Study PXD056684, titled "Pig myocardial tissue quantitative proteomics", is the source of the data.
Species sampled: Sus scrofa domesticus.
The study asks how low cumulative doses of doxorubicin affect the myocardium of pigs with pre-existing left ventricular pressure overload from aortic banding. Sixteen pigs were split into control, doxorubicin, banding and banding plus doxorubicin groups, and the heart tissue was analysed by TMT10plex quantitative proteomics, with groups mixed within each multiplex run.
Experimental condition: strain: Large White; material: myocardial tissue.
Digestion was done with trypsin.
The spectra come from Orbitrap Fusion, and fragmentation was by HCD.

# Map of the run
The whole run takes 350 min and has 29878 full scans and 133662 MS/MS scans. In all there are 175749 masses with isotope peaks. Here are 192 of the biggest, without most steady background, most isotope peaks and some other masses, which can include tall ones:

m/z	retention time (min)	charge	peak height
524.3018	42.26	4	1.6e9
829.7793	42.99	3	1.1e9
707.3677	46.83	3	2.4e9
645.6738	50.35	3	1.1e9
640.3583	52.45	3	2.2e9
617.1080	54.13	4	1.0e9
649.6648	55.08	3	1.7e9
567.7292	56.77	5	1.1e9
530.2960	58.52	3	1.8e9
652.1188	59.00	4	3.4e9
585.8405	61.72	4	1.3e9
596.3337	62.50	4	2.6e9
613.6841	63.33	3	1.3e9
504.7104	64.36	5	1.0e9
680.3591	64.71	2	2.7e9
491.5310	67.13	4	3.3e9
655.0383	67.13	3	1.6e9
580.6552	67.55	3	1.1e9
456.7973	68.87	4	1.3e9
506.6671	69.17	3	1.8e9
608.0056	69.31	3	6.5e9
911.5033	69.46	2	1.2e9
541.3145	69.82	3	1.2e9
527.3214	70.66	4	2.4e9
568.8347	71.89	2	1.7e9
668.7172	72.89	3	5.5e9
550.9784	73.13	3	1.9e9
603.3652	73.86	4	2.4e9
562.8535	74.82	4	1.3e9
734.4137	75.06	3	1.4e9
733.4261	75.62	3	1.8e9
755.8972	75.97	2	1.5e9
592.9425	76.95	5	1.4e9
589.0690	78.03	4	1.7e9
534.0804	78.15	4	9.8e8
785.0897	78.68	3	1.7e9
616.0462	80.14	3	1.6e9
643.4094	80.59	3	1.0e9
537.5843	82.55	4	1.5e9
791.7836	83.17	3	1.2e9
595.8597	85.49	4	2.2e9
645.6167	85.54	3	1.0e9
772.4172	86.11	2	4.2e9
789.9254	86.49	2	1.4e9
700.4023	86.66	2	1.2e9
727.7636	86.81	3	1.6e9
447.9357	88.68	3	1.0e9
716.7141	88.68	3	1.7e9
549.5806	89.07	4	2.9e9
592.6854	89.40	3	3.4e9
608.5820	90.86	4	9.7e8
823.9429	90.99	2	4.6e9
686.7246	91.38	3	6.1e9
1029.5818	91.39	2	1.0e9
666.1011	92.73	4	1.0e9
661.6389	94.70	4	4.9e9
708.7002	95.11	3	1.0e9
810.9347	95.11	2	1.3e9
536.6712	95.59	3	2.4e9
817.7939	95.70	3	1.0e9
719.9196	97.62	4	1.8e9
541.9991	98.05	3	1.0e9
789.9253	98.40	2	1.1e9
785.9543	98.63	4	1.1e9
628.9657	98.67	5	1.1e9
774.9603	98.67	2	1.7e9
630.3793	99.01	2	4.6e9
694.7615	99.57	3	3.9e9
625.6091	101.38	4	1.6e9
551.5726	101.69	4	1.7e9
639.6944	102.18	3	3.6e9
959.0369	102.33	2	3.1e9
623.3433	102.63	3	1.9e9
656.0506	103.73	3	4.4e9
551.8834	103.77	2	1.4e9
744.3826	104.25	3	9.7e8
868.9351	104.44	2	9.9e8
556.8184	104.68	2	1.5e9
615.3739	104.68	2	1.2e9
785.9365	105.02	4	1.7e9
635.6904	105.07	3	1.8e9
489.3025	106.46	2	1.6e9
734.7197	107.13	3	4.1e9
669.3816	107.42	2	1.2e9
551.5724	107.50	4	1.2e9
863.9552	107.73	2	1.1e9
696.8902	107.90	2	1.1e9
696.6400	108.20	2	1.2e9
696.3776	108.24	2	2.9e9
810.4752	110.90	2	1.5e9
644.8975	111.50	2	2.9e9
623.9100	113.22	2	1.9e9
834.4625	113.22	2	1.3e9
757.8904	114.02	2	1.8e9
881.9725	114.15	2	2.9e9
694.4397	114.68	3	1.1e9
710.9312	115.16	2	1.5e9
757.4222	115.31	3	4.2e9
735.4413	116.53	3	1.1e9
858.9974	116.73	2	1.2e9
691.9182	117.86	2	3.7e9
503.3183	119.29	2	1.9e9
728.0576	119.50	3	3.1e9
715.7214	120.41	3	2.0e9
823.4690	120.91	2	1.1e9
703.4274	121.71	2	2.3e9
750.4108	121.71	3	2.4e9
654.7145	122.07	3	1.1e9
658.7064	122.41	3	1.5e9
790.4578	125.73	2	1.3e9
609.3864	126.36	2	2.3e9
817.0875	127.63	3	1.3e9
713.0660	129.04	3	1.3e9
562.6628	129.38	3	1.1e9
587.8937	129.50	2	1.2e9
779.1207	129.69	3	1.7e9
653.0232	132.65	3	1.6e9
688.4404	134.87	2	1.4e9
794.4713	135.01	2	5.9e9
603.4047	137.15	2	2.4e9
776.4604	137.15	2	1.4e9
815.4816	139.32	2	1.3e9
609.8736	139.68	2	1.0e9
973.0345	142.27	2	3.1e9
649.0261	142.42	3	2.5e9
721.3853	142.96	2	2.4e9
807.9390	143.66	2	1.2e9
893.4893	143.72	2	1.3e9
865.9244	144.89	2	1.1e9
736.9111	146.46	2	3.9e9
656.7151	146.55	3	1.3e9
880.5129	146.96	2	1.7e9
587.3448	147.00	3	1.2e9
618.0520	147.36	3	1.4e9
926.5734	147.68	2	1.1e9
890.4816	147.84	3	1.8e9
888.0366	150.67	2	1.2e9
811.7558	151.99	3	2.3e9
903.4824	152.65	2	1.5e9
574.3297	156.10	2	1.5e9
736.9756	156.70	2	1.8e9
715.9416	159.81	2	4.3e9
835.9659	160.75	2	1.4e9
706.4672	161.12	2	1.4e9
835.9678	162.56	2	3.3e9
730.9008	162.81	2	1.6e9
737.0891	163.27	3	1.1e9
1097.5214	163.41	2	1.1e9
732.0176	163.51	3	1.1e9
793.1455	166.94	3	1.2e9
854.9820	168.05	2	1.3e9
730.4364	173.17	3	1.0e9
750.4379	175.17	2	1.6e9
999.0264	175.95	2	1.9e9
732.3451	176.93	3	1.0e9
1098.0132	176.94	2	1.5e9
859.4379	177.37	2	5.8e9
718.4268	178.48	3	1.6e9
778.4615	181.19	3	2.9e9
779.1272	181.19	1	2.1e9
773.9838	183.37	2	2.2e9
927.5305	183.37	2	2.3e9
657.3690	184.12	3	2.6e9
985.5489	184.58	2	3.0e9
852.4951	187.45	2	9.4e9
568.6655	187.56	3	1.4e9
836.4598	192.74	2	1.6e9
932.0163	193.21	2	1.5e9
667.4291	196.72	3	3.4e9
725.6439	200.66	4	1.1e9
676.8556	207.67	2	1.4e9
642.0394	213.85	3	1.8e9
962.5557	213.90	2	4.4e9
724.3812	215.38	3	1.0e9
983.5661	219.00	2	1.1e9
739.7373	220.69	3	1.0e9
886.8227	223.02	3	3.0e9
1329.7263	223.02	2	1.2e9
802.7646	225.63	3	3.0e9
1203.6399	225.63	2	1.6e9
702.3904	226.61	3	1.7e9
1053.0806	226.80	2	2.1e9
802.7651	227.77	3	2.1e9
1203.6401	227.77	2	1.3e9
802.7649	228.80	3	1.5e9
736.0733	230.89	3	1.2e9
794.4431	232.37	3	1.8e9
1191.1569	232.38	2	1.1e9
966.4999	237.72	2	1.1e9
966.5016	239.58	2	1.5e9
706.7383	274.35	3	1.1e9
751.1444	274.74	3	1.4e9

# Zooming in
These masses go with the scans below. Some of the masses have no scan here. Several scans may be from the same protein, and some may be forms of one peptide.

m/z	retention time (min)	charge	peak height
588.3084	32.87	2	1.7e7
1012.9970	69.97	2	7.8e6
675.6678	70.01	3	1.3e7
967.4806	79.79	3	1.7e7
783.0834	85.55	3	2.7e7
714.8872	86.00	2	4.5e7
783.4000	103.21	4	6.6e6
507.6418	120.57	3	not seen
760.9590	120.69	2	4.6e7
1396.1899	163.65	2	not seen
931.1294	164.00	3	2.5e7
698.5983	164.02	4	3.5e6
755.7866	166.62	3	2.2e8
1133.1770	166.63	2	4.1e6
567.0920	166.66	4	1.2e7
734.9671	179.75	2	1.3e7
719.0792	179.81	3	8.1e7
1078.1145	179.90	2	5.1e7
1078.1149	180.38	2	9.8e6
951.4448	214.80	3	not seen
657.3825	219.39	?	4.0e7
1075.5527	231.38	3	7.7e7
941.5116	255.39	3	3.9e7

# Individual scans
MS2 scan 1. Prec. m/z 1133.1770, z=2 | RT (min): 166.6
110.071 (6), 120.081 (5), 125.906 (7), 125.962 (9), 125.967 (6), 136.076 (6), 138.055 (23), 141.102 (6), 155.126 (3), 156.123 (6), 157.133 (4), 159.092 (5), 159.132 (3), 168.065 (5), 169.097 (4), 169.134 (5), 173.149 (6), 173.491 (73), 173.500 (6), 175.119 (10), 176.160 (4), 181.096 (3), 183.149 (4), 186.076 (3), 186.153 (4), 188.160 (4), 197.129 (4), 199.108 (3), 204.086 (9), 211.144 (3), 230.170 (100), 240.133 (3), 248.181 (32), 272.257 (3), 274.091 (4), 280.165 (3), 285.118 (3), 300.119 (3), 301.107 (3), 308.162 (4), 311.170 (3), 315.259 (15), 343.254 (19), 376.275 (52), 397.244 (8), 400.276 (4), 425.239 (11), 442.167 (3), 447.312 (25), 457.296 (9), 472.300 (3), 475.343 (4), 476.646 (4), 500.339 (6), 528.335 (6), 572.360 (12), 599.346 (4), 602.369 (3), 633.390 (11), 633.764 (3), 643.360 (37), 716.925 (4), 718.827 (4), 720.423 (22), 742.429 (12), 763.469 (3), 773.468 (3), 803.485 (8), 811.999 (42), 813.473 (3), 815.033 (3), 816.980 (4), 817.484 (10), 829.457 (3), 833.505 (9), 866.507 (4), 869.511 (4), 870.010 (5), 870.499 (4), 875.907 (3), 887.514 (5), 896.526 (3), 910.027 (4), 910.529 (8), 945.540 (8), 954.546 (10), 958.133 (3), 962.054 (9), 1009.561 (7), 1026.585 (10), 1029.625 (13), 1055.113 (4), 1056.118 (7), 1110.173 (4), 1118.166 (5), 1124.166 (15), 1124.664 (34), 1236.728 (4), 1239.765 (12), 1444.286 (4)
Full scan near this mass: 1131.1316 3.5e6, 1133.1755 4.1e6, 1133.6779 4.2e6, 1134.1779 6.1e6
Identified fragments: 376.275 [y1 +K[TMT6plex]] | 447.312 [y2 +A] | 633.390 [y3 +W] | 720.423 [y4 +S] | 833.505 [y5 +I] | 1029.625 [y7 +PV] | 1239.765 [y9 +PL] | 811.999 [y13++] | 869.511 [y14++ +D] | 962.054 [y16++ +NA] | 343.254 [b1 +[TMT6plex]-I] | 457.296 [b2 +N] | 528.335 [b3 +A] | 643.360 [b4 +D] | 742.429 [b5 +V] | 813.473 [b6 +A] | 1026.585 [b8 +GR] | 1236.728 [b10 +PL] | 716.925 [b12++ +PV] | 773.468 [b13++ +I] | 816.980 [b14++ +S] | 910.027 [b15++ +W] | 945.540 [b16++ +A] | 803.485 [y13-NH3++] | 896.526 [y15-NH3++] | 1009.561 [b8-NH3] | 315.259 [a1] | 500.339 [a3] | 1124.166 [p-H2O++] | 1124.664 [p-NH3++] | 169.134 [internal-PV-CO] | 183.149 [internal-PL-CO] | 197.129 [internal-PV] | 211.144 [internal-PL] | 397.244 [internal-PVIS] | 159.092 [imm(W)] | 230.170 [whole tag] | 870.010 [y14++ isotope] | 910.529 [b15++ isotope]
Best candidate: [TMT6plex]-INADVAGRPLPVISWAK[TMT6plex] (99%)

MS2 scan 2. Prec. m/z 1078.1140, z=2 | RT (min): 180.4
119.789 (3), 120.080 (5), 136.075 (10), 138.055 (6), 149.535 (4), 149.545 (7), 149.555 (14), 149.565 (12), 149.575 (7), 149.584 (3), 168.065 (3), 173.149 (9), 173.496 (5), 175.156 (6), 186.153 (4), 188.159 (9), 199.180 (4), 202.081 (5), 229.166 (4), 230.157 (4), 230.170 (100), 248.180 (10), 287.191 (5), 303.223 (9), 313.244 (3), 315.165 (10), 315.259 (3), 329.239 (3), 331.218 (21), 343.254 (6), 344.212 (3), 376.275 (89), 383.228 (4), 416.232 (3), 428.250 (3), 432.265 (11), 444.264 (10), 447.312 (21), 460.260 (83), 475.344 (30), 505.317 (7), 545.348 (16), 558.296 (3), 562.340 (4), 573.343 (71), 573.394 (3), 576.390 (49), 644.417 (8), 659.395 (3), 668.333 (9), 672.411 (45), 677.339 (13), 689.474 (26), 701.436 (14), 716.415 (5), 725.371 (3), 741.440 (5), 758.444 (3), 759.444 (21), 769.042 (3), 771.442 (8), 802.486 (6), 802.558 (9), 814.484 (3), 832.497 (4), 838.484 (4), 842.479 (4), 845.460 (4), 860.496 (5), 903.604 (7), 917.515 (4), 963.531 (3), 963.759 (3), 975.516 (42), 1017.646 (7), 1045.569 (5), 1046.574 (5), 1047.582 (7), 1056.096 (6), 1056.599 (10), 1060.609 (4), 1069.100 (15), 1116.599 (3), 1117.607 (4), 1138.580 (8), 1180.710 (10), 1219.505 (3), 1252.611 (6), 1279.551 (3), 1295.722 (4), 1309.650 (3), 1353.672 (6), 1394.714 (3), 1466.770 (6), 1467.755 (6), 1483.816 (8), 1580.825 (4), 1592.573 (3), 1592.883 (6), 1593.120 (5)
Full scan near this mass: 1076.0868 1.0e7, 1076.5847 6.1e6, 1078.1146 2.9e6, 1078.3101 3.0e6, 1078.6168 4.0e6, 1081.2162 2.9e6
Identified fragments: 376.275 [y1 +K[TMT6plex]] | 475.344 [y2 +V] | 576.390 [y3 +T] | 689.474 [y4 +L] | 802.558 [y5 +L] | 903.604 [y6 +T] | 1017.646 [y7 +N] | 1180.710 [y8 +Y] | 1483.816 [y11 +STD] | 331.218 [b1 +[TMT6plex]-T] | 460.260 [b2 +E] | 573.343 [b3 +I] | 672.411 [b4 +V] | 759.444 [b5 +S] | 860.496 [b6 +T] | 975.516 [b7 +D] | 1138.580 [b8 +Y] | 1353.672 [b10 +NT] | 741.440 [b5-H2O] | 842.479 [b6-H2O] | 303.223 [a1] | 432.265 [a2] | 545.348 [a3] | 644.417 [a4] | 832.497 [a6] | 1069.100 [p-H2O++] | 136.075 [imm(Y)] | 230.170 [whole tag]
Best candidate: [TMT6plex]-TEIVSTDYNTLLTVK[TMT6plex] (99%)

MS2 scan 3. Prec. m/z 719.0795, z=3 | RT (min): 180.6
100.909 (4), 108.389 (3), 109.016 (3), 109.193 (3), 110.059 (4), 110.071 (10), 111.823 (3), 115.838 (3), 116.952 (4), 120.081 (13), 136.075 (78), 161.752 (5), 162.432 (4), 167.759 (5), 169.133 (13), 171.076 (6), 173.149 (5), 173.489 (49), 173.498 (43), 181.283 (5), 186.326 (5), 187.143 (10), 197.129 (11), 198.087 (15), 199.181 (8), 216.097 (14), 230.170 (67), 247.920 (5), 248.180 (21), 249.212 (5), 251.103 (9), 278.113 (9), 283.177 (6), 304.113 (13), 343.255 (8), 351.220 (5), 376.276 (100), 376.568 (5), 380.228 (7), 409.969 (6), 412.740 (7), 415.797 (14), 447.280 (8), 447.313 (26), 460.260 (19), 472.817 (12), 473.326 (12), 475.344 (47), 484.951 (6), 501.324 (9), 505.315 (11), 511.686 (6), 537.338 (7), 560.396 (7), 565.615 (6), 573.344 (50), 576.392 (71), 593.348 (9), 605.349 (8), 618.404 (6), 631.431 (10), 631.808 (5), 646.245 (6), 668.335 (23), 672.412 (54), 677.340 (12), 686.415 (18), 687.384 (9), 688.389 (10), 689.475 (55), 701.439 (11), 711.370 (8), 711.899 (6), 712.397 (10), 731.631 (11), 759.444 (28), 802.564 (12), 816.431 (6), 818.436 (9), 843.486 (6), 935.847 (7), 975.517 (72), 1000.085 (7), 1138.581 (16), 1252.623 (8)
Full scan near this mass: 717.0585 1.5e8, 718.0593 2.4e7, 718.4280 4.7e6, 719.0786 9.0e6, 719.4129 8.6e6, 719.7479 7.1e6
Same neutral mass as scan 2, at another charge and at about the same time. Shared peaks include that scan's b5, b7, b8, y1, y2, y3, y4 and y5.
Identified fragments: 376.276 [y1 +K[TMT6plex]] | 475.344 [y2 +V] | 576.392 [y3 +T] | 689.475 [y4 +L] | 802.564 [y5 +L] | 460.260 [b2 +[TMT6plex]-TE] | 573.344 [b3 +I] | 672.412 [b4 +V] | 759.444 [b5 +S] | 975.517 [b7 +TD] | 1138.581 [b8 +Y] | 1252.623 [b9 +N] | 198.087 [internal-NT-H2O] | 216.097 [internal-NT] | 278.113 [internal-YN] | 304.113 [internal-STD] | 136.075 [imm(Y)] | 230.170 [whole tag]
Best candidate: [TMT6plex]-TEIVSTDYNTLLTVK[TMT6plex] (99%)

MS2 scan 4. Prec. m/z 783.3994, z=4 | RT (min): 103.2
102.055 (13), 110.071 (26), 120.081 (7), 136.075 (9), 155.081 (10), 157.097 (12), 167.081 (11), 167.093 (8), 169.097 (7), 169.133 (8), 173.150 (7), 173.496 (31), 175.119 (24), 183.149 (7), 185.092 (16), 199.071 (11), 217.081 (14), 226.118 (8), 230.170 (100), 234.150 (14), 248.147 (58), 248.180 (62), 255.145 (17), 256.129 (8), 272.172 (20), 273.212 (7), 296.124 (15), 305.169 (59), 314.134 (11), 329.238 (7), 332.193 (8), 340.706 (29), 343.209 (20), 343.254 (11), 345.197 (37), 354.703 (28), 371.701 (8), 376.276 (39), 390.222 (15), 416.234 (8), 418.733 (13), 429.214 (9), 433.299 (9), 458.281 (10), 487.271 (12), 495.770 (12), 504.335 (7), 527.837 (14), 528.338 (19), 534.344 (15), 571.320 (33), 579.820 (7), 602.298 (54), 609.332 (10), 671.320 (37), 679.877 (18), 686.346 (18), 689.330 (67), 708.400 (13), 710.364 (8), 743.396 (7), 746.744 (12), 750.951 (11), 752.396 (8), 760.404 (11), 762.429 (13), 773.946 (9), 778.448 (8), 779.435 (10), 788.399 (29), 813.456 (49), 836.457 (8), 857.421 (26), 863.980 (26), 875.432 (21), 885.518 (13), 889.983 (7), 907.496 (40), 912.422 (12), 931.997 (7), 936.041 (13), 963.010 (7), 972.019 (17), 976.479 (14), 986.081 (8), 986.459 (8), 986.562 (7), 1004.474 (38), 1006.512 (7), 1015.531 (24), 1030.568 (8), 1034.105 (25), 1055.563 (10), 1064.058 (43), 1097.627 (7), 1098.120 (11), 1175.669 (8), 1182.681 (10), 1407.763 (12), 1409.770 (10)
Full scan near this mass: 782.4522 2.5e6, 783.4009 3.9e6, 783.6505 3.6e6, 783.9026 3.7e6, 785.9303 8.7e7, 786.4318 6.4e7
Identified fragments: 175.119 [y1 +R] | 272.172 [y2 +P] | 343.209 [y3 +A] | 571.320 [y5 +VE] | 686.346 [y6 +D] | 579.820 [y8++ +K[TMT6plex]D] | 679.877 [y10++ +TV] | 813.456 [y13++ +GPI] | 863.980 [y14++ +T] | 907.496 [y15++ +S] | 972.019 [y16++ +E] | 1015.531 [y17++ +S] | 1064.058 [y18++ +P] | 345.197 [b1 +[TMT6plex]-N[Deamidated]] | 416.234 [b2 +A] | 487.271 [b3 +A] | 602.298 [b4 +D] | 689.330 [b5 +S] | 788.399 [b6 +V] | 875.432 [b7 +S] | 1004.474 [b8 +E] | 255.145 [y2-NH3] | 963.010 [y16-H2O++] | 671.320 [b5-H2O] | 857.421 [b7-H2O] | 986.459 [b8-H2O] | 760.404 [a6] | 976.479 [a8] | 256.129 [internal-TGP] | 296.124 [internal-SEP-H2O] | 314.134 [internal-SEP] | 102.055 [imm(E)] | 230.170 [whole tag]
Best candidate: [TMT6plex]-N[Deamidated]AADSVSEPSESTGPITVK[TMT6plex]DDVEAPR (99%)

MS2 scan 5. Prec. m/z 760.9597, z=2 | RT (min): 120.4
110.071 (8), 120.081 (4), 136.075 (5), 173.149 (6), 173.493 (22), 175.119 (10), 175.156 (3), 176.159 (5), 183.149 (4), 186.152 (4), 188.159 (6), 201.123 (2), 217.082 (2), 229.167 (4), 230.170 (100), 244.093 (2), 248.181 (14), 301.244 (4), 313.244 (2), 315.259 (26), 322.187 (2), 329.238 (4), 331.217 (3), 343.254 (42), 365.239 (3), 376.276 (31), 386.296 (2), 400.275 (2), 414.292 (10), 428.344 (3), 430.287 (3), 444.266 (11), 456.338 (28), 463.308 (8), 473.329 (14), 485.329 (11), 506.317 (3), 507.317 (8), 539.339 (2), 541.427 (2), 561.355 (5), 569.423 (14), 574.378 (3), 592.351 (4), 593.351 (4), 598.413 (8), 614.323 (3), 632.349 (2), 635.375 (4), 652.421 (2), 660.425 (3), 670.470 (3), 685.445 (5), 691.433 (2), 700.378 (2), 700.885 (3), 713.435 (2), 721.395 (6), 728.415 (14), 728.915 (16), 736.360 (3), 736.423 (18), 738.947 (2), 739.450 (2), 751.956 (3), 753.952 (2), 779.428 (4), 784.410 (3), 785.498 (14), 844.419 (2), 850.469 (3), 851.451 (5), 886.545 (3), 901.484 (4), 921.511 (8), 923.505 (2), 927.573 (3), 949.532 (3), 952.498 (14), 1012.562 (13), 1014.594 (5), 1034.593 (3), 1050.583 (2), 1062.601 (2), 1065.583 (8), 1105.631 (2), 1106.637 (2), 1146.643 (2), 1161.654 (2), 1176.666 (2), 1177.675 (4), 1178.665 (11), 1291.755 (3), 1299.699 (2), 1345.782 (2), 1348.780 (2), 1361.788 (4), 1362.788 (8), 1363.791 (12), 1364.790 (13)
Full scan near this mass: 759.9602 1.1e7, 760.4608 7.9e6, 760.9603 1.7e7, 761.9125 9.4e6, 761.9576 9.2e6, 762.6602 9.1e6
Identified fragments: 376.276 [y1 +K[TMT6plex]] | 507.317 [y2 +M] | 635.375 [y3 +Q] | 736.423 [y4 +T] | 851.451 [y5 +D] | 952.498 [y6 +T] | 1065.583 [y7 +I] | 1178.665 [y8 +L] | 343.254 [b1 +[TMT6plex]-I] | 456.338 [b2 +L] | 569.423 [b3 +I] | 670.470 [b4 +T] | 785.498 [b5 +D] | 886.545 [b6 +T] | 315.259 [a1] | 428.344 [a2] | 541.427 [a3] | 751.956 [p-H2O++] | 230.170 [whole tag]
Best candidate: [TMT6plex]-ILITDTQMK[TMT6plex] (99%)
Probable co-eluting peptide: [TMT6plex]-LAALSIEESK[TMT6plex], 2+, precursor 759.96. Ions: 414.292 [b2] | 463.308 [y2] | 485.329 [b3] | 592.351 [y3] | 598.413 [b4] | 685.445 [b5] | 721.395 [y4] | 921.511 [y6] | 927.573 [b7] | 1034.593 [y7] | 1105.631 [y8] | 1176.666 [y9]

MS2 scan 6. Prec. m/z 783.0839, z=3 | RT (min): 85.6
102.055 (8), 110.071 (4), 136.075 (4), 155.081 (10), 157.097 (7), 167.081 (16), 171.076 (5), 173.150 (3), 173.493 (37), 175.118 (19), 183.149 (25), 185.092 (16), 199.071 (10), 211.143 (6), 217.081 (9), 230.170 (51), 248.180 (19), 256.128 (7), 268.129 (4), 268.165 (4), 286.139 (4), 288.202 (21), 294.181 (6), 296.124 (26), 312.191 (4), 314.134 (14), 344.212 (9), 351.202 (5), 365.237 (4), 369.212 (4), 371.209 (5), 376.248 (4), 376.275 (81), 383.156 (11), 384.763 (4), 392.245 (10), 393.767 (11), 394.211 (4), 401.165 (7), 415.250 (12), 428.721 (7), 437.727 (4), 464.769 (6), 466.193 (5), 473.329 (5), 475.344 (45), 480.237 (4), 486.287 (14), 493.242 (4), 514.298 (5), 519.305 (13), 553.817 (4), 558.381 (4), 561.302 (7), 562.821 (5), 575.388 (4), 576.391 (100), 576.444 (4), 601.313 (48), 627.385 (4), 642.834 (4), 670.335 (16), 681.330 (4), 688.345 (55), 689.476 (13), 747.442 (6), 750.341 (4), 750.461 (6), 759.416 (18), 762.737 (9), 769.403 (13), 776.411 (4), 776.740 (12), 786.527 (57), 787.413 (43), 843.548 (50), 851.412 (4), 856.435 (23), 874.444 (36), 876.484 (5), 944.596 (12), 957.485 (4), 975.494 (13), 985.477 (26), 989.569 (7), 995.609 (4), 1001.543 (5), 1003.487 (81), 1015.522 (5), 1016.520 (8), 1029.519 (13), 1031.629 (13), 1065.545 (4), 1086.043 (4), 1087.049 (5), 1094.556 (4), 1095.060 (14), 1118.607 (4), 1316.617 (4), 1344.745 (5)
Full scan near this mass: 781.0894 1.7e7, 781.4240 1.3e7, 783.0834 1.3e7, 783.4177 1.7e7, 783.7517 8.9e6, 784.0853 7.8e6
Identified fragments: 376.275 [y1 +K[TMT6plex]] | 475.344 [y2 +V] | 576.391 [y3 +T] | 689.476 [y4 +I] | 786.527 [y5 +P] | 393.767 [y5++] | 843.548 [y6 +G] | 944.596 [y7 +T] | 1031.629 [y8 +S] | 1344.745 [y11 +PSE] | 344.212 [b1 +[TMT6plex]-N] | 415.250 [b2 +A] | 486.287 [b3 +A] | 601.313 [b4 +D] | 688.345 [b5 +S] | 787.413 [b6 +V] | 874.444 [b7 +S] | 1003.487 [b8 +E] | 1316.617 [b11 +PSE] | 558.381 [y3-H2O] | 384.763 [y5-H2O++] | 670.335 [b5-H2O] | 769.403 [b6-H2O] | 856.435 [b7-H2O] | 985.477 [b8-H2O] | 759.416 [a6] | 975.494 [a8] | 155.081 [internal-GP] | 157.097 [internal-PS-CO] | 167.081 [internal-PS-H2O] | 183.149 [internal-PI-CO] | 185.092 [internal-PS] | 199.071 [internal-SE-H2O] | 211.143 [internal-PI] | 217.081 [internal-SE] | 256.128 [internal-TGP] | 268.165 [internal-GPI] | 294.181 [internal-PIT-H2O] | 296.124 [internal-SEP-H2O] | 312.191 [internal-PIT] | 314.134 [internal-SEP] | 369.212 [internal-TGPI] | 401.165 [internal-SEPS] | 102.055 [imm(E)] | 230.170 [whole tag]
Best candidate: [TMT6plex]-NAADSVSEPSESTGPITVK[TMT6plex] (99%)

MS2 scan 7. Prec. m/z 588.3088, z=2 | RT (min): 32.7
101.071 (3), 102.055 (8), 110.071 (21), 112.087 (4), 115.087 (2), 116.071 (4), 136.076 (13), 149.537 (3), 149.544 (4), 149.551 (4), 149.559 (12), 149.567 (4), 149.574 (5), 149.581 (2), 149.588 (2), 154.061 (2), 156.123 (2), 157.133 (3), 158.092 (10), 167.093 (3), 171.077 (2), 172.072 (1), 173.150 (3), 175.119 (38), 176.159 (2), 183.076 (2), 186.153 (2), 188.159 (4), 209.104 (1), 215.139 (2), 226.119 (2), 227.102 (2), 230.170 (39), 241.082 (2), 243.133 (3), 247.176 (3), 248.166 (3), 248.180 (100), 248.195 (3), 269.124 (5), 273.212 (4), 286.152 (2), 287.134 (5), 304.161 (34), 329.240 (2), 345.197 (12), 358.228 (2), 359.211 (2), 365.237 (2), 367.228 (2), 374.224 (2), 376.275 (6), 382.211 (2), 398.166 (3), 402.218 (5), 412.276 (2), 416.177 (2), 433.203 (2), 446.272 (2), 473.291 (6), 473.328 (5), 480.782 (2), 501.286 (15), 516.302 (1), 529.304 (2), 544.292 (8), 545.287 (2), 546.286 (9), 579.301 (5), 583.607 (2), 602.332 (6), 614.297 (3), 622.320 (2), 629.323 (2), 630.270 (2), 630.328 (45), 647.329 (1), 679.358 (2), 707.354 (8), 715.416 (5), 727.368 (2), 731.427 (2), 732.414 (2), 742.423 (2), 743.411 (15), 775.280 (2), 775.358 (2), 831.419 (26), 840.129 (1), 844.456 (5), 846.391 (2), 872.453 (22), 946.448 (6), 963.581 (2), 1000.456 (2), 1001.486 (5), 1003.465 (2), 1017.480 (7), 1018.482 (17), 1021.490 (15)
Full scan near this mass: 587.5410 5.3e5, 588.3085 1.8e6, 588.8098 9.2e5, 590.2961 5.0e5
Identified fragments: 175.119 [y1 +R] | 304.161 [y2 +E] | 433.203 [y3 +E] | 546.286 [y4 +I] | 831.419 [y7 +GVE] | 345.197 [b1 +[TMT6plex]-D] | 402.218 [b2 +G] | 501.286 [b3 +V] | 630.328 [b4 +E] | 743.411 [b5 +I] | 872.453 [b6 +E] | 158.092 [y1-NH3] | 286.152 [y2-H2O] | 287.134 [y2-NH3] | 416.177 [y3-NH3] | 374.224 [a2] | 473.291 [a3] | 602.332 [a4] | 715.416 [a5] | 844.456 [a6] | 579.301 [p-H2O++] | 102.055 [imm(E)] | 112.087 [imm(R-NH3)] | 230.170 [whole tag]
Best candidate: [TMT6plex]-DGVEIEER (99%)

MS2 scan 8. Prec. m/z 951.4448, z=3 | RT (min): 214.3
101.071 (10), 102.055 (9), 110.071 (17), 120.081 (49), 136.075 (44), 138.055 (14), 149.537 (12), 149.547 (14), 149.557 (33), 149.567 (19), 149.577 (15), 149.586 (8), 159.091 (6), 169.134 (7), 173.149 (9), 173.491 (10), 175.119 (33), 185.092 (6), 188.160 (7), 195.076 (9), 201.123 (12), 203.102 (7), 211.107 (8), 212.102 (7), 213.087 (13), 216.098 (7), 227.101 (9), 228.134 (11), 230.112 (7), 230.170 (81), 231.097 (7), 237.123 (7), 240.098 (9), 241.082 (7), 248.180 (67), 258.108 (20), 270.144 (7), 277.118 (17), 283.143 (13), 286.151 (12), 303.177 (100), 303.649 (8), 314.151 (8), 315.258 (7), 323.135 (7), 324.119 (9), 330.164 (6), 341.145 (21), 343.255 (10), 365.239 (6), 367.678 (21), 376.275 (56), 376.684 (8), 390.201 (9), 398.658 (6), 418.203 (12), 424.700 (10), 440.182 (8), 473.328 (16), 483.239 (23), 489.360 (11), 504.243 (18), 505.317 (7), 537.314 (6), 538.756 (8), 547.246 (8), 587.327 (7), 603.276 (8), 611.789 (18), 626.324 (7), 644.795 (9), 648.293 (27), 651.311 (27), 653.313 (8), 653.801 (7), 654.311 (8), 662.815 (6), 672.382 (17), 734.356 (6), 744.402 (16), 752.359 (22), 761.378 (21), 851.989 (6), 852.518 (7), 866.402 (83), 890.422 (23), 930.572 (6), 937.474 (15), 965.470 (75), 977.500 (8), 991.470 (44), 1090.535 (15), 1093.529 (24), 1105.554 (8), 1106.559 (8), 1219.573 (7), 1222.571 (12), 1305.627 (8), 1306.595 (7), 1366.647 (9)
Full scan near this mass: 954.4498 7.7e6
Identified fragments: 175.119 [y1 +R] | 303.177 [y2 +Q] | 418.203 [y3 +D] | 547.246 [y4 +E] | 648.293 [y5 +T] | 761.378 [y6 +L] | 890.422 [y7 +E] | 991.470 [y8 +T] | 1090.535 [y9 +V] | 1219.573 [y10 +E] | 1366.647 [y11 +F] | 390.201 [b1 +[TMT6plex]-C[Carbamidomethyl]] | 504.243 [b2 +N] | 651.311 [b3 +F] | 752.359 [b4 +T] | 866.402 [b5 +N] | 965.470 [b6 +V] | 1093.529 [b7 +Q] | 1222.571 [b8 +E] | 286.151 [y2-NH3] | 1306.595 [b9-NH3] | 937.474 [a6] | 201.123 [internal-VT] | 203.102 [internal-ET-CO] | 213.087 [internal-ET-H2O] | 216.098 [internal-TN] | 228.134 [internal-VQ] | 230.112 [internal-QE-CO] | 231.097 [internal-ET] | 240.098 [internal-QE-H2O] | 258.108 [internal-QE] | 277.118 [internal-FE] | 330.164 [internal-EVT] | 440.182 [internal-YFE] | 101.071 [imm(Q)] | 102.055 [imm(E)] | 120.081 [imm(F)] | 136.075 [imm(Y)] | 230.170 [whole tag]
Best candidate: [TMT6plex]-C[Carbamidomethyl]NFTNVQETYFEVTELTEDQR (99%)

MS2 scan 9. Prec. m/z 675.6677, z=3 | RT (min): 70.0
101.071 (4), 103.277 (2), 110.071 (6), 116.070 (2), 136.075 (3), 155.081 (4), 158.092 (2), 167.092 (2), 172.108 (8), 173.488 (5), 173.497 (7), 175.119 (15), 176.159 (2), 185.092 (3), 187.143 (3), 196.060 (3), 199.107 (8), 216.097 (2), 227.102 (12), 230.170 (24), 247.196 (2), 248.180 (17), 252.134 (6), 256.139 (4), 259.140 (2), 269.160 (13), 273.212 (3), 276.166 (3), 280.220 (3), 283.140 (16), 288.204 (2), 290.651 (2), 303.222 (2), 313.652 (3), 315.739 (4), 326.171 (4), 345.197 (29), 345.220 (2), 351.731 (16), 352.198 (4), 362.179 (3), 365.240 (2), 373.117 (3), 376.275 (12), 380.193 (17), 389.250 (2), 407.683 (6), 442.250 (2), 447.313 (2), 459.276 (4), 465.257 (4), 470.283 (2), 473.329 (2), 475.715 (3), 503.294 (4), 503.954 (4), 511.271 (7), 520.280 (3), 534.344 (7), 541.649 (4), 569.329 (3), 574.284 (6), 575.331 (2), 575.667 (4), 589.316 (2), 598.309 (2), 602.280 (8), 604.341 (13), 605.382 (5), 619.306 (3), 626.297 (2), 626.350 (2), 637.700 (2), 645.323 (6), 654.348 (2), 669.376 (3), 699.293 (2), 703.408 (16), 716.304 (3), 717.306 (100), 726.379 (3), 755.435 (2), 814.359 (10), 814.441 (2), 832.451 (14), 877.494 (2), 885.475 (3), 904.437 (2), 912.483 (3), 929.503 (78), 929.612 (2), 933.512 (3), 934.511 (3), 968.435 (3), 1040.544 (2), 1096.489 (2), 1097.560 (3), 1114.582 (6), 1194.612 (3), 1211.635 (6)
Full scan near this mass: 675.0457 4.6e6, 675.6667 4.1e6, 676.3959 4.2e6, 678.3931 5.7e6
Identified fragments: 175.119 [y1 +R] | 276.166 [y2 +T] | 389.250 [y3 +I] | 503.294 [y4 +N] | 604.341 [y5 +T] | 703.408 [y6 +V] | 832.451 [y7 +E] | 929.503 [y8 +P] | 465.257 [y8++] | 1114.582 [y10 +GQ] | 1211.635 [y11 +P] | 345.197 [b1 +[TMT6plex]-D] | 442.250 [b2 +P] | 602.280 [b3 +C[Carbamidomethyl]] | 717.306 [b4 +D] | 814.359 [b5 +P] | 968.435 [b7 +PG] | 1096.489 [b8 +Q] | 158.092 [y1-NH3] | 259.140 [y2-NH3] | 814.441 [y7-H2O] | 912.483 [y8-NH3] | 1040.544 [y9-NH3] | 520.280 [y9-H2O++] | 1097.560 [y10-NH3] | 1194.612 [y11-NH3] | 699.293 [b4-H2O] | 574.284 [a3] | 155.081 [internal-PG] | 199.107 [internal-PE-CO] | 216.097 [internal-TN] | 227.102 [internal-PE] | 252.134 [internal-PPG] | 283.140 [internal-PGQ] | 326.171 [internal-PEV] | 373.117 [internal-PC[Carbamidomethyl]D] | 380.193 [internal-PPGQ] | 654.348 [internal-PEVTNI] | 101.071 [imm(Q)] | 230.170 [whole tag]
Best candidate: [TMT6plex]-DPC[Carbamidomethyl]DPPGQPEVTNITR (99%)

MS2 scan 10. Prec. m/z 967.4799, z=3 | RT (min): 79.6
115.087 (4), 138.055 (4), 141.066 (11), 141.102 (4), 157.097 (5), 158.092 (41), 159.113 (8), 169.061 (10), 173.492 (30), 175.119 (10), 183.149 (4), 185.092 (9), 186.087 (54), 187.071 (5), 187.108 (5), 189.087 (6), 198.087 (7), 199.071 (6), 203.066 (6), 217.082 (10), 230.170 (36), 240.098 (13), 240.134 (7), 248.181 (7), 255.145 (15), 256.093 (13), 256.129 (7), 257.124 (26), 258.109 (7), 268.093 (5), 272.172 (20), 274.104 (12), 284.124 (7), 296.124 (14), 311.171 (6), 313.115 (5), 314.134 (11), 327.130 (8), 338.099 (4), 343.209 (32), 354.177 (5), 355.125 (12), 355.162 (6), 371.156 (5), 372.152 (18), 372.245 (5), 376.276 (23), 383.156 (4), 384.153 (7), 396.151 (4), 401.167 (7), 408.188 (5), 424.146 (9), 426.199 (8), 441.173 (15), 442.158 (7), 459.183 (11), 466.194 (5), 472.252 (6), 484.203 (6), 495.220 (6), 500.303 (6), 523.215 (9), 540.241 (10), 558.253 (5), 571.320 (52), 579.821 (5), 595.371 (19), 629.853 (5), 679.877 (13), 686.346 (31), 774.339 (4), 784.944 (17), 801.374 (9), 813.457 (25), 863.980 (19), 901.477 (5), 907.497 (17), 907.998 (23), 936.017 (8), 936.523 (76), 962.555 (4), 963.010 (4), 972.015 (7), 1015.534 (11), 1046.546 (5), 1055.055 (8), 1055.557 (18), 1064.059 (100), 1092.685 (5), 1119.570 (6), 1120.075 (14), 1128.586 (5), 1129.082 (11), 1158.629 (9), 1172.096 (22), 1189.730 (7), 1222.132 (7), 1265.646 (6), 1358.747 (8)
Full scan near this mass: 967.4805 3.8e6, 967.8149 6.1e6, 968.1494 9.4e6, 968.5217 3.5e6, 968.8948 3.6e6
Compared with scan 4, this peptide measures about 230.15 Da lighter. Shared peaks include scan 4's y8++, y10++, y13++, y14++, y15++, y16++, y17++ and y18++. Shifted by that mass: scan 4's b2 to 186.087, b3 to 257.124, b4 to 372.152, b5 to 459.183, b6 to 558.253.
Identified fragments: 175.119 [y1 +R] | 272.172 [y2 +P] | 343.209 [y3 +A] | 472.252 [y4 +E] | 571.320 [y5 +V] | 686.346 [y6 +D] | 801.374 [y7 +D] | 1158.629 [y8 +K[TMT6plex]] | 579.821 [y8++] | 1358.747 [y10 +TV] | 679.877 [y10++] | 784.944 [y12++ +PI] | 813.457 [y13++ +G] | 863.980 [y14++ +T] | 907.497 [y15++ +S] | 972.015 [y16++ +E] | 1015.534 [y17++ +S] | 1064.059 [y18++ +P] | 1128.586 [y19++ +E] | 1172.096 [y20++ +S] | 186.087 [b2 +NA] | 257.124 [b3 +A] | 372.152 [b4 +D] | 459.183 [b5 +S] | 558.253 [b6 +V] | 255.145 [y2-NH3] | 963.010 [y16-H2O++] | 1055.055 [y18-H2O++] | 1119.570 [y19-H2O++] | 1120.075 [y19-NH3++] | 169.061 [b2-NH3] | 240.098 [b3-NH3] | 355.125 [b4-NH3] | 441.173 [b5-H2O] | 442.158 [b5-NH3] | 540.241 [b6-H2O] | 158.092 [a2] | 157.097 [internal-PS-CO] | 159.113 [internal-SV-CO] | 185.092 [internal-PS] | 187.071 [internal-AD] | 187.108 [internal-SV] | 189.087 [internal-ST] | 199.071 [internal-SE-H2O] | 203.066 [internal-DS] | 217.082 [internal-SE] | 256.093 [internal-ADS-H2O] | 256.129 [internal-TGP] | 258.109 [internal-AAD] | 274.104 [internal-ADS] | 296.124 [internal-SEP-H2O] | 314.134 [internal-SEP] | 401.167 [internal-SEPS] | 230.170 [whole tag] | 907.998 [y15++ isotope] | 1055.557 [y18-H2O++ isotope] | 1129.082 [y19++ isotope]
Best candidate: NAADSVSEPSESTGPITVK[TMT6plex]DDVEAPR (99%)

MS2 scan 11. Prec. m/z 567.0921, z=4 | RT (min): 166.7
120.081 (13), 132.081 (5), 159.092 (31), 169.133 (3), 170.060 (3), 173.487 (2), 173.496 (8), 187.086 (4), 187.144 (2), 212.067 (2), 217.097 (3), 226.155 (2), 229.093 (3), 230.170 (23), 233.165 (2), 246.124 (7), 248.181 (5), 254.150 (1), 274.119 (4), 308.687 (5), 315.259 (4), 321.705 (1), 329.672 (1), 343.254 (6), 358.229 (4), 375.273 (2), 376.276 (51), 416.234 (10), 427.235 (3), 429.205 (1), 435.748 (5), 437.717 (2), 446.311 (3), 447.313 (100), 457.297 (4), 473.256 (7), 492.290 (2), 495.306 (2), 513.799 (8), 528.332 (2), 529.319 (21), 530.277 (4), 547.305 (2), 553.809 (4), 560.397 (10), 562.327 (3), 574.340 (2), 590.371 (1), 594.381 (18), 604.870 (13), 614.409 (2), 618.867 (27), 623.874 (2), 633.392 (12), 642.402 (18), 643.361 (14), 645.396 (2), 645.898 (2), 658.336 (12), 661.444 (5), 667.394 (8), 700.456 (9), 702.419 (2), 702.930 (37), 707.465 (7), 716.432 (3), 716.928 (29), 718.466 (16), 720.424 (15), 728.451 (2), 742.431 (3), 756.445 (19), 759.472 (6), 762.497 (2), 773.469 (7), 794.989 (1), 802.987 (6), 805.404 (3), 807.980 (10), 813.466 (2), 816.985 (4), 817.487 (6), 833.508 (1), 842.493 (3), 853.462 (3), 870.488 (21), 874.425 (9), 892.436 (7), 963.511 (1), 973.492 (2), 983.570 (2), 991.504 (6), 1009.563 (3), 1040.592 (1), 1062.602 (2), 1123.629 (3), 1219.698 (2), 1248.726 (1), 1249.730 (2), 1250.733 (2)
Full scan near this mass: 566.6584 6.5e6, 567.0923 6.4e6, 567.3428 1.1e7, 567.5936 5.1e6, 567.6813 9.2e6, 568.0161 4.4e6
The same neutral mass as scan 1, in a different charge state and at about the same time. The peaks in common include that scan's b12++, b13++, b14++, y1, y2, y3, y4 and y5.
Identified fragments: 376.276 [y1 +K[TMT6plex]] | 447.313 [y2 +A] | 633.392 [y3 +W] | 720.424 [y4 +S] | 833.508 [y5 +I] | 343.254 [b1 +[TMT6plex]-I] | 457.297 [b2 +N] | 528.332 [b3 +A] | 643.361 [b4 +D] | 742.431 [b5 +V] | 813.466 [b6 +A] | 870.488 [b7 +G] | 513.799 [b8++ +R] | 562.327 [b9++ +P] | 618.867 [b10++ +L] | 667.394 [b11++ +P] | 716.928 [b12++ +V] | 773.469 [b13++ +I] | 816.985 [b14++ +S] | 308.687 [y3-NH3++] | 702.419 [y4-H2O] | 853.462 [b7-NH3] | 1009.563 [b8-NH3] | 553.809 [b9-NH3++] | 1219.698 [b10-NH3] | 807.980 [b14-H2O++] | 315.259 [a1] | 842.493 [a7] | 246.124 [internal-SW-CO] | 274.119 [internal-SW] | 159.092 [imm(W)] | 230.170 [whole tag] | 817.487 [b14++ isotope]
Best candidate: [TMT6plex]-INADVAGRPLPVISWAK[TMT6plex] (99%)
Probable co-eluting peptide: [TMT6plex]-QDGQFSVLFAK[TMT6plex], 3+, precursor 566.66. Ions: 473.256 [b2] | 530.277 [b3] | 594.381 [y3] | 658.336 [b4] | 707.465 [y4] | 805.404 [b5] | 892.436 [b6] | 991.504 [b7]

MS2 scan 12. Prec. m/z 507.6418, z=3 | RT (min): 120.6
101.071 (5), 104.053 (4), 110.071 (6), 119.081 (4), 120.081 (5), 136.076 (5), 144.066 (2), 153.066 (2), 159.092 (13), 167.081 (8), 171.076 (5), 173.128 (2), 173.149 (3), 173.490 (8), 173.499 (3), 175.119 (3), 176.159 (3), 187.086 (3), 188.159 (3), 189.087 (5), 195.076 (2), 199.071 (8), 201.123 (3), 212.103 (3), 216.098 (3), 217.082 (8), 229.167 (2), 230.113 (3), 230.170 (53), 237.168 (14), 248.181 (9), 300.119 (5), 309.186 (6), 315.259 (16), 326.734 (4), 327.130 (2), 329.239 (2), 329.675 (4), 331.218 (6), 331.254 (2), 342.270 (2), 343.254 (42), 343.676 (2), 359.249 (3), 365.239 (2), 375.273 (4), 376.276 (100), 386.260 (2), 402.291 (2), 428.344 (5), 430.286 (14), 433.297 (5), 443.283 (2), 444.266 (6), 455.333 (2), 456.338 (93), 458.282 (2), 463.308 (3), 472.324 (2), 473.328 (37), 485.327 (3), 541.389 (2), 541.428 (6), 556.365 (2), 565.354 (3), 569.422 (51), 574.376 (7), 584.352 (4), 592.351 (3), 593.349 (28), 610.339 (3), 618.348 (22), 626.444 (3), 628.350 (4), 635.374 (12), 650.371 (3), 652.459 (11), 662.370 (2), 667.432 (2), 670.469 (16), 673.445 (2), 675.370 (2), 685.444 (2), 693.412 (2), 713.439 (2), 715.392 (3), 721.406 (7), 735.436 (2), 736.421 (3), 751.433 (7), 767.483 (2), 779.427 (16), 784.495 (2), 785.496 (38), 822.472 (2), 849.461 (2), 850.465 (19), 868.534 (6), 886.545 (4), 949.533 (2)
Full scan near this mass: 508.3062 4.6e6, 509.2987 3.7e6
Same neutral mass as scan 5, in a different charge state and at about the same time. The peaks in common include scan 5's b2, b3, b4, b5, b6, y1, y3 and y4.
Identified fragments: 376.276 [y1 +K[TMT6plex]] | 635.374 [y3 +QM] | 736.421 [y4 +T] | 343.254 [b1 +[TMT6plex]-I] | 456.338 [b2 +L] | 569.422 [b3 +I] | 670.469 [b4 +T] | 785.496 [b5 +D] | 886.545 [b6 +T] | 359.249 [y1-NH3] | 618.348 [y3-NH3] | 652.459 [b4-H2O] | 767.483 [b5-H2O] | 868.534 [b6-H2O] | 315.259 [a1] | 428.344 [a2] | 541.428 [a3] | 189.087 [internal-TD-CO] | 199.071 [internal-TD-H2O] | 212.103 [internal-TQ-H2O] | 217.082 [internal-TD] | 230.113 [internal-TQ] | 101.071 [imm(Q)] | 104.053 [imm(M)] | 230.170 [whole tag]
Best candidate: [TMT6plex]-ILITDTQMK[TMT6plex] (99%)

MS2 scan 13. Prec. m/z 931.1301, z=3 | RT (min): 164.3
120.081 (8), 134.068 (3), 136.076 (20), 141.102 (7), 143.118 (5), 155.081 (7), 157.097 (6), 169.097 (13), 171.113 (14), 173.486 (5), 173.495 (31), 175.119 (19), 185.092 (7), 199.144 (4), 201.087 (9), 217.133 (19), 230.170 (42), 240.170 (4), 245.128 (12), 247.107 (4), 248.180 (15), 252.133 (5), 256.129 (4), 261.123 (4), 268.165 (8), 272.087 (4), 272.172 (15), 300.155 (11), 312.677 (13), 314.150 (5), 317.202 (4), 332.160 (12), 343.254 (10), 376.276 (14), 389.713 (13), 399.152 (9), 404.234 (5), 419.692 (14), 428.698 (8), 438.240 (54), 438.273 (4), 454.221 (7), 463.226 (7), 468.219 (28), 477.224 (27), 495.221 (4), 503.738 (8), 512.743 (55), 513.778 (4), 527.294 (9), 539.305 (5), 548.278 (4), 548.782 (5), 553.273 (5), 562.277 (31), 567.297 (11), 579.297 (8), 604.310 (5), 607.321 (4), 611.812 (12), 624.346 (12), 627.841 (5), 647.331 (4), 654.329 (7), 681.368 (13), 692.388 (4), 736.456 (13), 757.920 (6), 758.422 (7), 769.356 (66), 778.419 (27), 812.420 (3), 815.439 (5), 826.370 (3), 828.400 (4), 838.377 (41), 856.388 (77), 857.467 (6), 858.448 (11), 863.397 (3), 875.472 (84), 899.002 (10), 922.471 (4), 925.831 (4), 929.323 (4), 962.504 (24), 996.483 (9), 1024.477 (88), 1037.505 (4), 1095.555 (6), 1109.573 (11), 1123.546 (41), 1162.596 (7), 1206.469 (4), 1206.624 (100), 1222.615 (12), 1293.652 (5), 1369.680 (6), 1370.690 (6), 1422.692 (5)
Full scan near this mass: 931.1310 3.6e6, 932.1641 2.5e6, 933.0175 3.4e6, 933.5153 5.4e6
Identified fragments: 175.119 [y1 +R] | 272.172 [y2 +P] | 527.294 [y5 +PGT] | 624.346 [y6 +P] | 312.677 [y6++] | 681.368 [y7 +G] | 778.419 [y8 +P] | 389.713 [y8++] | 875.472 [y9 +P] | 438.240 [y9++] | 962.504 [y10 +S] | 1109.573 [y11 +F] | 1206.624 [y12 +P] | 1369.680 [y13 +Y] | 317.202 [b1 +[TMT6plex]-S] | 404.234 [b2 +S] | 567.297 [b3 +Y] | 654.329 [b4 +S] | 769.356 [b5 +D] | 856.388 [b6 +S] | 1024.477 [b8 +PA] | 1123.546 [b9 +V] | 1222.615 [b10 +V] | 1293.652 [b11 +A] | 1422.692 [b12 +E] | 607.321 [y6-NH3] | 857.467 [y9-H2O] | 858.448 [y9-NH3] | 838.377 [b6-H2O] | 539.305 [a3] | 996.483 [a8] | 1095.555 [a9] | 141.102 [internal-PA-CO] | 143.118 [internal-AV-CO] | 155.081 [internal-PG] | 157.097 [internal-SP-CO] | 169.097 [internal-PA] | 171.113 [internal-AV] | 185.092 [internal-SP] | 199.144 [internal-VV] | 201.087 [internal-AE] | 217.133 [internal-PF-CO] | 245.128 [internal-PF] | 252.133 [internal-PPG] | 256.129 [internal-SPA] | 261.123 [internal-YP] | 268.165 [internal-PAV] | 300.155 [internal-VAE] | 314.150 [internal-PFS-H2O] | 332.160 [internal-PFS] | 438.273 [internal-PAVVA] | 495.221 [internal-YPFS] | 120.081 [imm(F)] | 136.076 [imm(Y)] | 230.170 [whole tag] | 1370.690 [y13 isotope]
Best candidate: [TMT6plex]-SSYSDSPAVVAEYPFSPPGPPGTPR (99%)

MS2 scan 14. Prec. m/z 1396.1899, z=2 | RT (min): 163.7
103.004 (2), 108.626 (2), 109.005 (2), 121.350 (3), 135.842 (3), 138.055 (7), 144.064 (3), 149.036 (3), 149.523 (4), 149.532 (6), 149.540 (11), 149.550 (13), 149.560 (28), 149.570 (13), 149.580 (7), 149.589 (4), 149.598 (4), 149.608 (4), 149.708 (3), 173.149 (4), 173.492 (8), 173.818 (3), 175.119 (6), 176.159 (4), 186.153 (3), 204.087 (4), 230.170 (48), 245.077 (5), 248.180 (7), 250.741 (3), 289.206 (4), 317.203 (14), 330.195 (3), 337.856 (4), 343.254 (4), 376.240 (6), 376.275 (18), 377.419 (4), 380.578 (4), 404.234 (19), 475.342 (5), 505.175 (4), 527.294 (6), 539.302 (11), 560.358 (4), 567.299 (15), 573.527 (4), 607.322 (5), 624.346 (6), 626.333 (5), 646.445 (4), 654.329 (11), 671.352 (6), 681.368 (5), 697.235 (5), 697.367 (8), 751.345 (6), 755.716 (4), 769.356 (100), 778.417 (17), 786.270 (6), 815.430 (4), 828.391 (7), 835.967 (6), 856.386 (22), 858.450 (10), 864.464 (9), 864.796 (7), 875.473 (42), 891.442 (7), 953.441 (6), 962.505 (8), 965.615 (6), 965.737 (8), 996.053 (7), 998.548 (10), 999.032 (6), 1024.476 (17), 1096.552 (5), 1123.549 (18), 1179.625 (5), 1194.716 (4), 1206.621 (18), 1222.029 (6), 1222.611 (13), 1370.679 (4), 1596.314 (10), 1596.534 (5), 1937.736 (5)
The same neutral mass as scan 13, at another charge. The peaks in common include scan 13's y1, y5, y6, y7, y8, y9, y10 and y12.
Identified fragments: 175.119 [y1 +R] | 527.294 [y5] | 624.346 [y6 +P] | 681.368 [y7 +G] | 778.417 [y8 +P] | 875.473 [y9 +P] | 962.505 [y10 +S] | 1206.621 [y12 +PF] | 317.203 [b1 +[TMT6plex]-S] | 404.234 [b2 +S] | 567.299 [b3 +Y] | 654.329 [b4 +S] | 769.356 [b5 +D] | 856.386 [b6 +S] | 953.441 [b7 +P] | 1024.476 [b8 +A] | 1123.549 [b9 +V] | 1222.611 [b10 +V] | 607.322 [y6-NH3] | 858.450 [y9-NH3] | 751.345 [b5-H2O] | 289.206 [a1] | 376.240 [a2] | 539.302 [a3] | 626.333 [a4] | 828.391 [a6] | 230.170 [whole tag]
Best candidate: [TMT6plex]-SSYSDSPAVVAEYPFSPPGPPGTPR (99%)

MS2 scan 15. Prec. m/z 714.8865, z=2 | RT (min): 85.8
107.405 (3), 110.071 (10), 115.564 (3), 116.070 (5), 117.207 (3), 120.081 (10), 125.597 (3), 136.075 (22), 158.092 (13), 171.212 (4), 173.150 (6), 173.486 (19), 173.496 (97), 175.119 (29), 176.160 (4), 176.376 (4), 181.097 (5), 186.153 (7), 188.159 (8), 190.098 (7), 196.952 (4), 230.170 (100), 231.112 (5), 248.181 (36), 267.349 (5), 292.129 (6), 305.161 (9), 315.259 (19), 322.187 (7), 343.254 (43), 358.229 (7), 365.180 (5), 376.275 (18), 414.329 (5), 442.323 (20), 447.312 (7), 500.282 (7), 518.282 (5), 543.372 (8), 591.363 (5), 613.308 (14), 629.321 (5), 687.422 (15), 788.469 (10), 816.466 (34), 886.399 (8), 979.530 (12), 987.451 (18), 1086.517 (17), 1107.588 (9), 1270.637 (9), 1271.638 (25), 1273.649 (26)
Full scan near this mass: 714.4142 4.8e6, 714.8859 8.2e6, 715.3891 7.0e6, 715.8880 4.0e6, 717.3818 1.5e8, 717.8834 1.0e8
Identified fragments: 175.119 [y1 +R] | 322.187 [y2 +F] | 613.308 [y4 +YQ] | 886.399 [y7 +GSE] | 987.451 [y8 +T] | 1086.517 [y9 +V] | 343.254 [b1 +[TMT6plex]-L] | 442.323 [b2 +V] | 543.372 [b3 +T] | 687.422 [b5 +GS] | 816.466 [b6 +E] | 979.530 [b7 +Y] | 1107.588 [b8 +Q] | 158.092 [y1-NH3] | 305.161 [y2-NH3] | 315.259 [a1] | 414.329 [a2] | 788.469 [a6] | 120.081 [imm(F)] | 136.075 [imm(Y)] | 230.170 [whole tag]
Best candidate: [TMT6plex]-LVTGSEYQFR (99%)

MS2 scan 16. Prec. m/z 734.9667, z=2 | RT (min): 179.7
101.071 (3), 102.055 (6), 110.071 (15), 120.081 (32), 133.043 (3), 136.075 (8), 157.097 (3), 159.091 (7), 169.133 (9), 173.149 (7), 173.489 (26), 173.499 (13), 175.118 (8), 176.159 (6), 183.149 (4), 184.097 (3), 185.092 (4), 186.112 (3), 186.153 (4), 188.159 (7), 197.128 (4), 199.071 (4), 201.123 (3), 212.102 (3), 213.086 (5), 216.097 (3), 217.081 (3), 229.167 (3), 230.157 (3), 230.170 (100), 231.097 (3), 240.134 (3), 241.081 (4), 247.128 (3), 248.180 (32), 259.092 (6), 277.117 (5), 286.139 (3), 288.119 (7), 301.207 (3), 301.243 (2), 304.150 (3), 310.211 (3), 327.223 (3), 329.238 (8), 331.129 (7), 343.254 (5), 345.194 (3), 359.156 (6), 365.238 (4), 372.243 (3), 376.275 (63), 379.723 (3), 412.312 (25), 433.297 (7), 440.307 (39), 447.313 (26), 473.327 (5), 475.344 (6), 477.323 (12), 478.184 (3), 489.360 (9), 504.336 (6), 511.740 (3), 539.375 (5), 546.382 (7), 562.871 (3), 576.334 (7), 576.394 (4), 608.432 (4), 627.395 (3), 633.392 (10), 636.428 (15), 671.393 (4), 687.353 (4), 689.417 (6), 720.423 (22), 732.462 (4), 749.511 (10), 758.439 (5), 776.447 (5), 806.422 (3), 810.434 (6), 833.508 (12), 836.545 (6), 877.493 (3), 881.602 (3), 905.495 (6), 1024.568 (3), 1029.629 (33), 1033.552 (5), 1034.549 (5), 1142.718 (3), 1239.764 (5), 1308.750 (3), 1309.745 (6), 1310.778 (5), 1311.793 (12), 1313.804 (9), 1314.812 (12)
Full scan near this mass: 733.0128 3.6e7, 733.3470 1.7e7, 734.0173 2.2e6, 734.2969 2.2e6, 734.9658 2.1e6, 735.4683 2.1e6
Relative to scan 11, this peptide measures about 796.42 Da lighter. Recurring here: scan 11's y1, y2, y3, y4 and y5.
Identified fragments: 376.275 [y1 +K[TMT6plex]] | 447.313 [y2 +A] | 633.392 [y3 +W] | 720.423 [y4 +S] | 833.508 [y5 +I] | 1029.629 [y7 +PV] | 1142.718 [y8 +L] | 327.223 [b1 +[TMT6plex]-P] | 440.307 [b2 +L] | 636.428 [b4 +PV] | 749.511 [b5 +I] | 836.545 [b6 +S] | 412.312 [a2] | 608.432 [a4] | 310.211 [internal-LPV] | 159.091 [imm(W)] | 230.170 [whole tag]
Best candidate: [TMT6plex]-PLPVISWAK[TMT6plex] (99%)

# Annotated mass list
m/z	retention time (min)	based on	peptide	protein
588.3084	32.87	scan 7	[TMT6plex]-DGVEIEER	Titin (A0A8D1CN76)
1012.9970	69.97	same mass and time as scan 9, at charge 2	[TMT6plex]-DPC[Carbamidomethyl]DPPGQPEVTNITR	Titin (A0A8D1CN76)
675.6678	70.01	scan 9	[TMT6plex]-DPC[Carbamidomethyl]DPPGQPEVTNITR	Titin (A0A8D1CN76)
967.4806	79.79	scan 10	NAADSVSEPSESTGPITVK[TMT6plex]DDVEAPR	Titin (A0A8D1CN76)
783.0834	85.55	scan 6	[TMT6plex]-NAADSVSEPSESTGPITVK[TMT6plex]	Titin (A0A8D1CN76)
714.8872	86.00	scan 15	[TMT6plex]-LVTGSEYQFR	Titin (A0A8D1CN76)
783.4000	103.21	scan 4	[TMT6plex]-N[Deamidated]AADSVSEPSESTGPITVK[TMT6plex]DDVEAPR	Titin (A0A8D1CN76)
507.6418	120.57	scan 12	[TMT6plex]-ILITDTQMK[TMT6plex]	Titin (A0A8D1CN76)
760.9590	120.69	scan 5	[TMT6plex]-ILITDTQMK[TMT6plex]	Titin (A0A8D1CN76)
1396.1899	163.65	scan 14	[TMT6plex]-SSYSDSPAVVAEYPFSPPGPPGTPR	Titin (A0A8D1CN76)
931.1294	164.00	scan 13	[TMT6plex]-SSYSDSPAVVAEYPFSPPGPPGTPR	Titin (A0A8D1CN76)
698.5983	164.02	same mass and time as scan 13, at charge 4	[TMT6plex]-SSYSDSPAVVAEYPFSPPGPPGTPR	Titin (A0A8D1CN76)
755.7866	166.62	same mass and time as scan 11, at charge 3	[TMT6plex]-INADVAGRPLPVISWAK[TMT6plex]	Titin (A0A8D1CN76)
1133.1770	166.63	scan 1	[TMT6plex]-INADVAGRPLPVISWAK[TMT6plex]	Titin (A0A8D1CN76)
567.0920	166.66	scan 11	[TMT6plex]-INADVAGRPLPVISWAK[TMT6plex]	Titin (A0A8D1CN76)
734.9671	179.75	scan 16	[TMT6plex]-PLPVISWAK[TMT6plex]	Titin (A0A8D1CN76)
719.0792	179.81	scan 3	[TMT6plex]-TEIVSTDYNTLLTVK[TMT6plex]	Titin (A0A8D1CN76)
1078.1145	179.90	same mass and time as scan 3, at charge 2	[TMT6plex]-TEIVSTDYNTLLTVK[TMT6plex]	Titin (A0A8D1CN76)
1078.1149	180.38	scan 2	[TMT6plex]-TEIVSTDYNTLLTVK[TMT6plex]	Titin (A0A8D1CN76)
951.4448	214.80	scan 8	[TMT6plex]-C[Carbamidomethyl]NFTNVQETYFEVTELTEDQR	Titin (A0A8D1CN76)
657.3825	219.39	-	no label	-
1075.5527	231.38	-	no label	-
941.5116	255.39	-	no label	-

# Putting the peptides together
- Scans 1, 2, 3, 4, 5, 6, 7, 8, 9, 10, 11, 12, 13, 14, 15 and 16: 11 peptides of Titin (A0A8D1CN76). These scans cover residues 19148-19157, 19167-19191, 19236-19244, 19280-19295, 19331-19351, 19360-19385, 19406-19430 and 19433-19447 of its 27023 residues.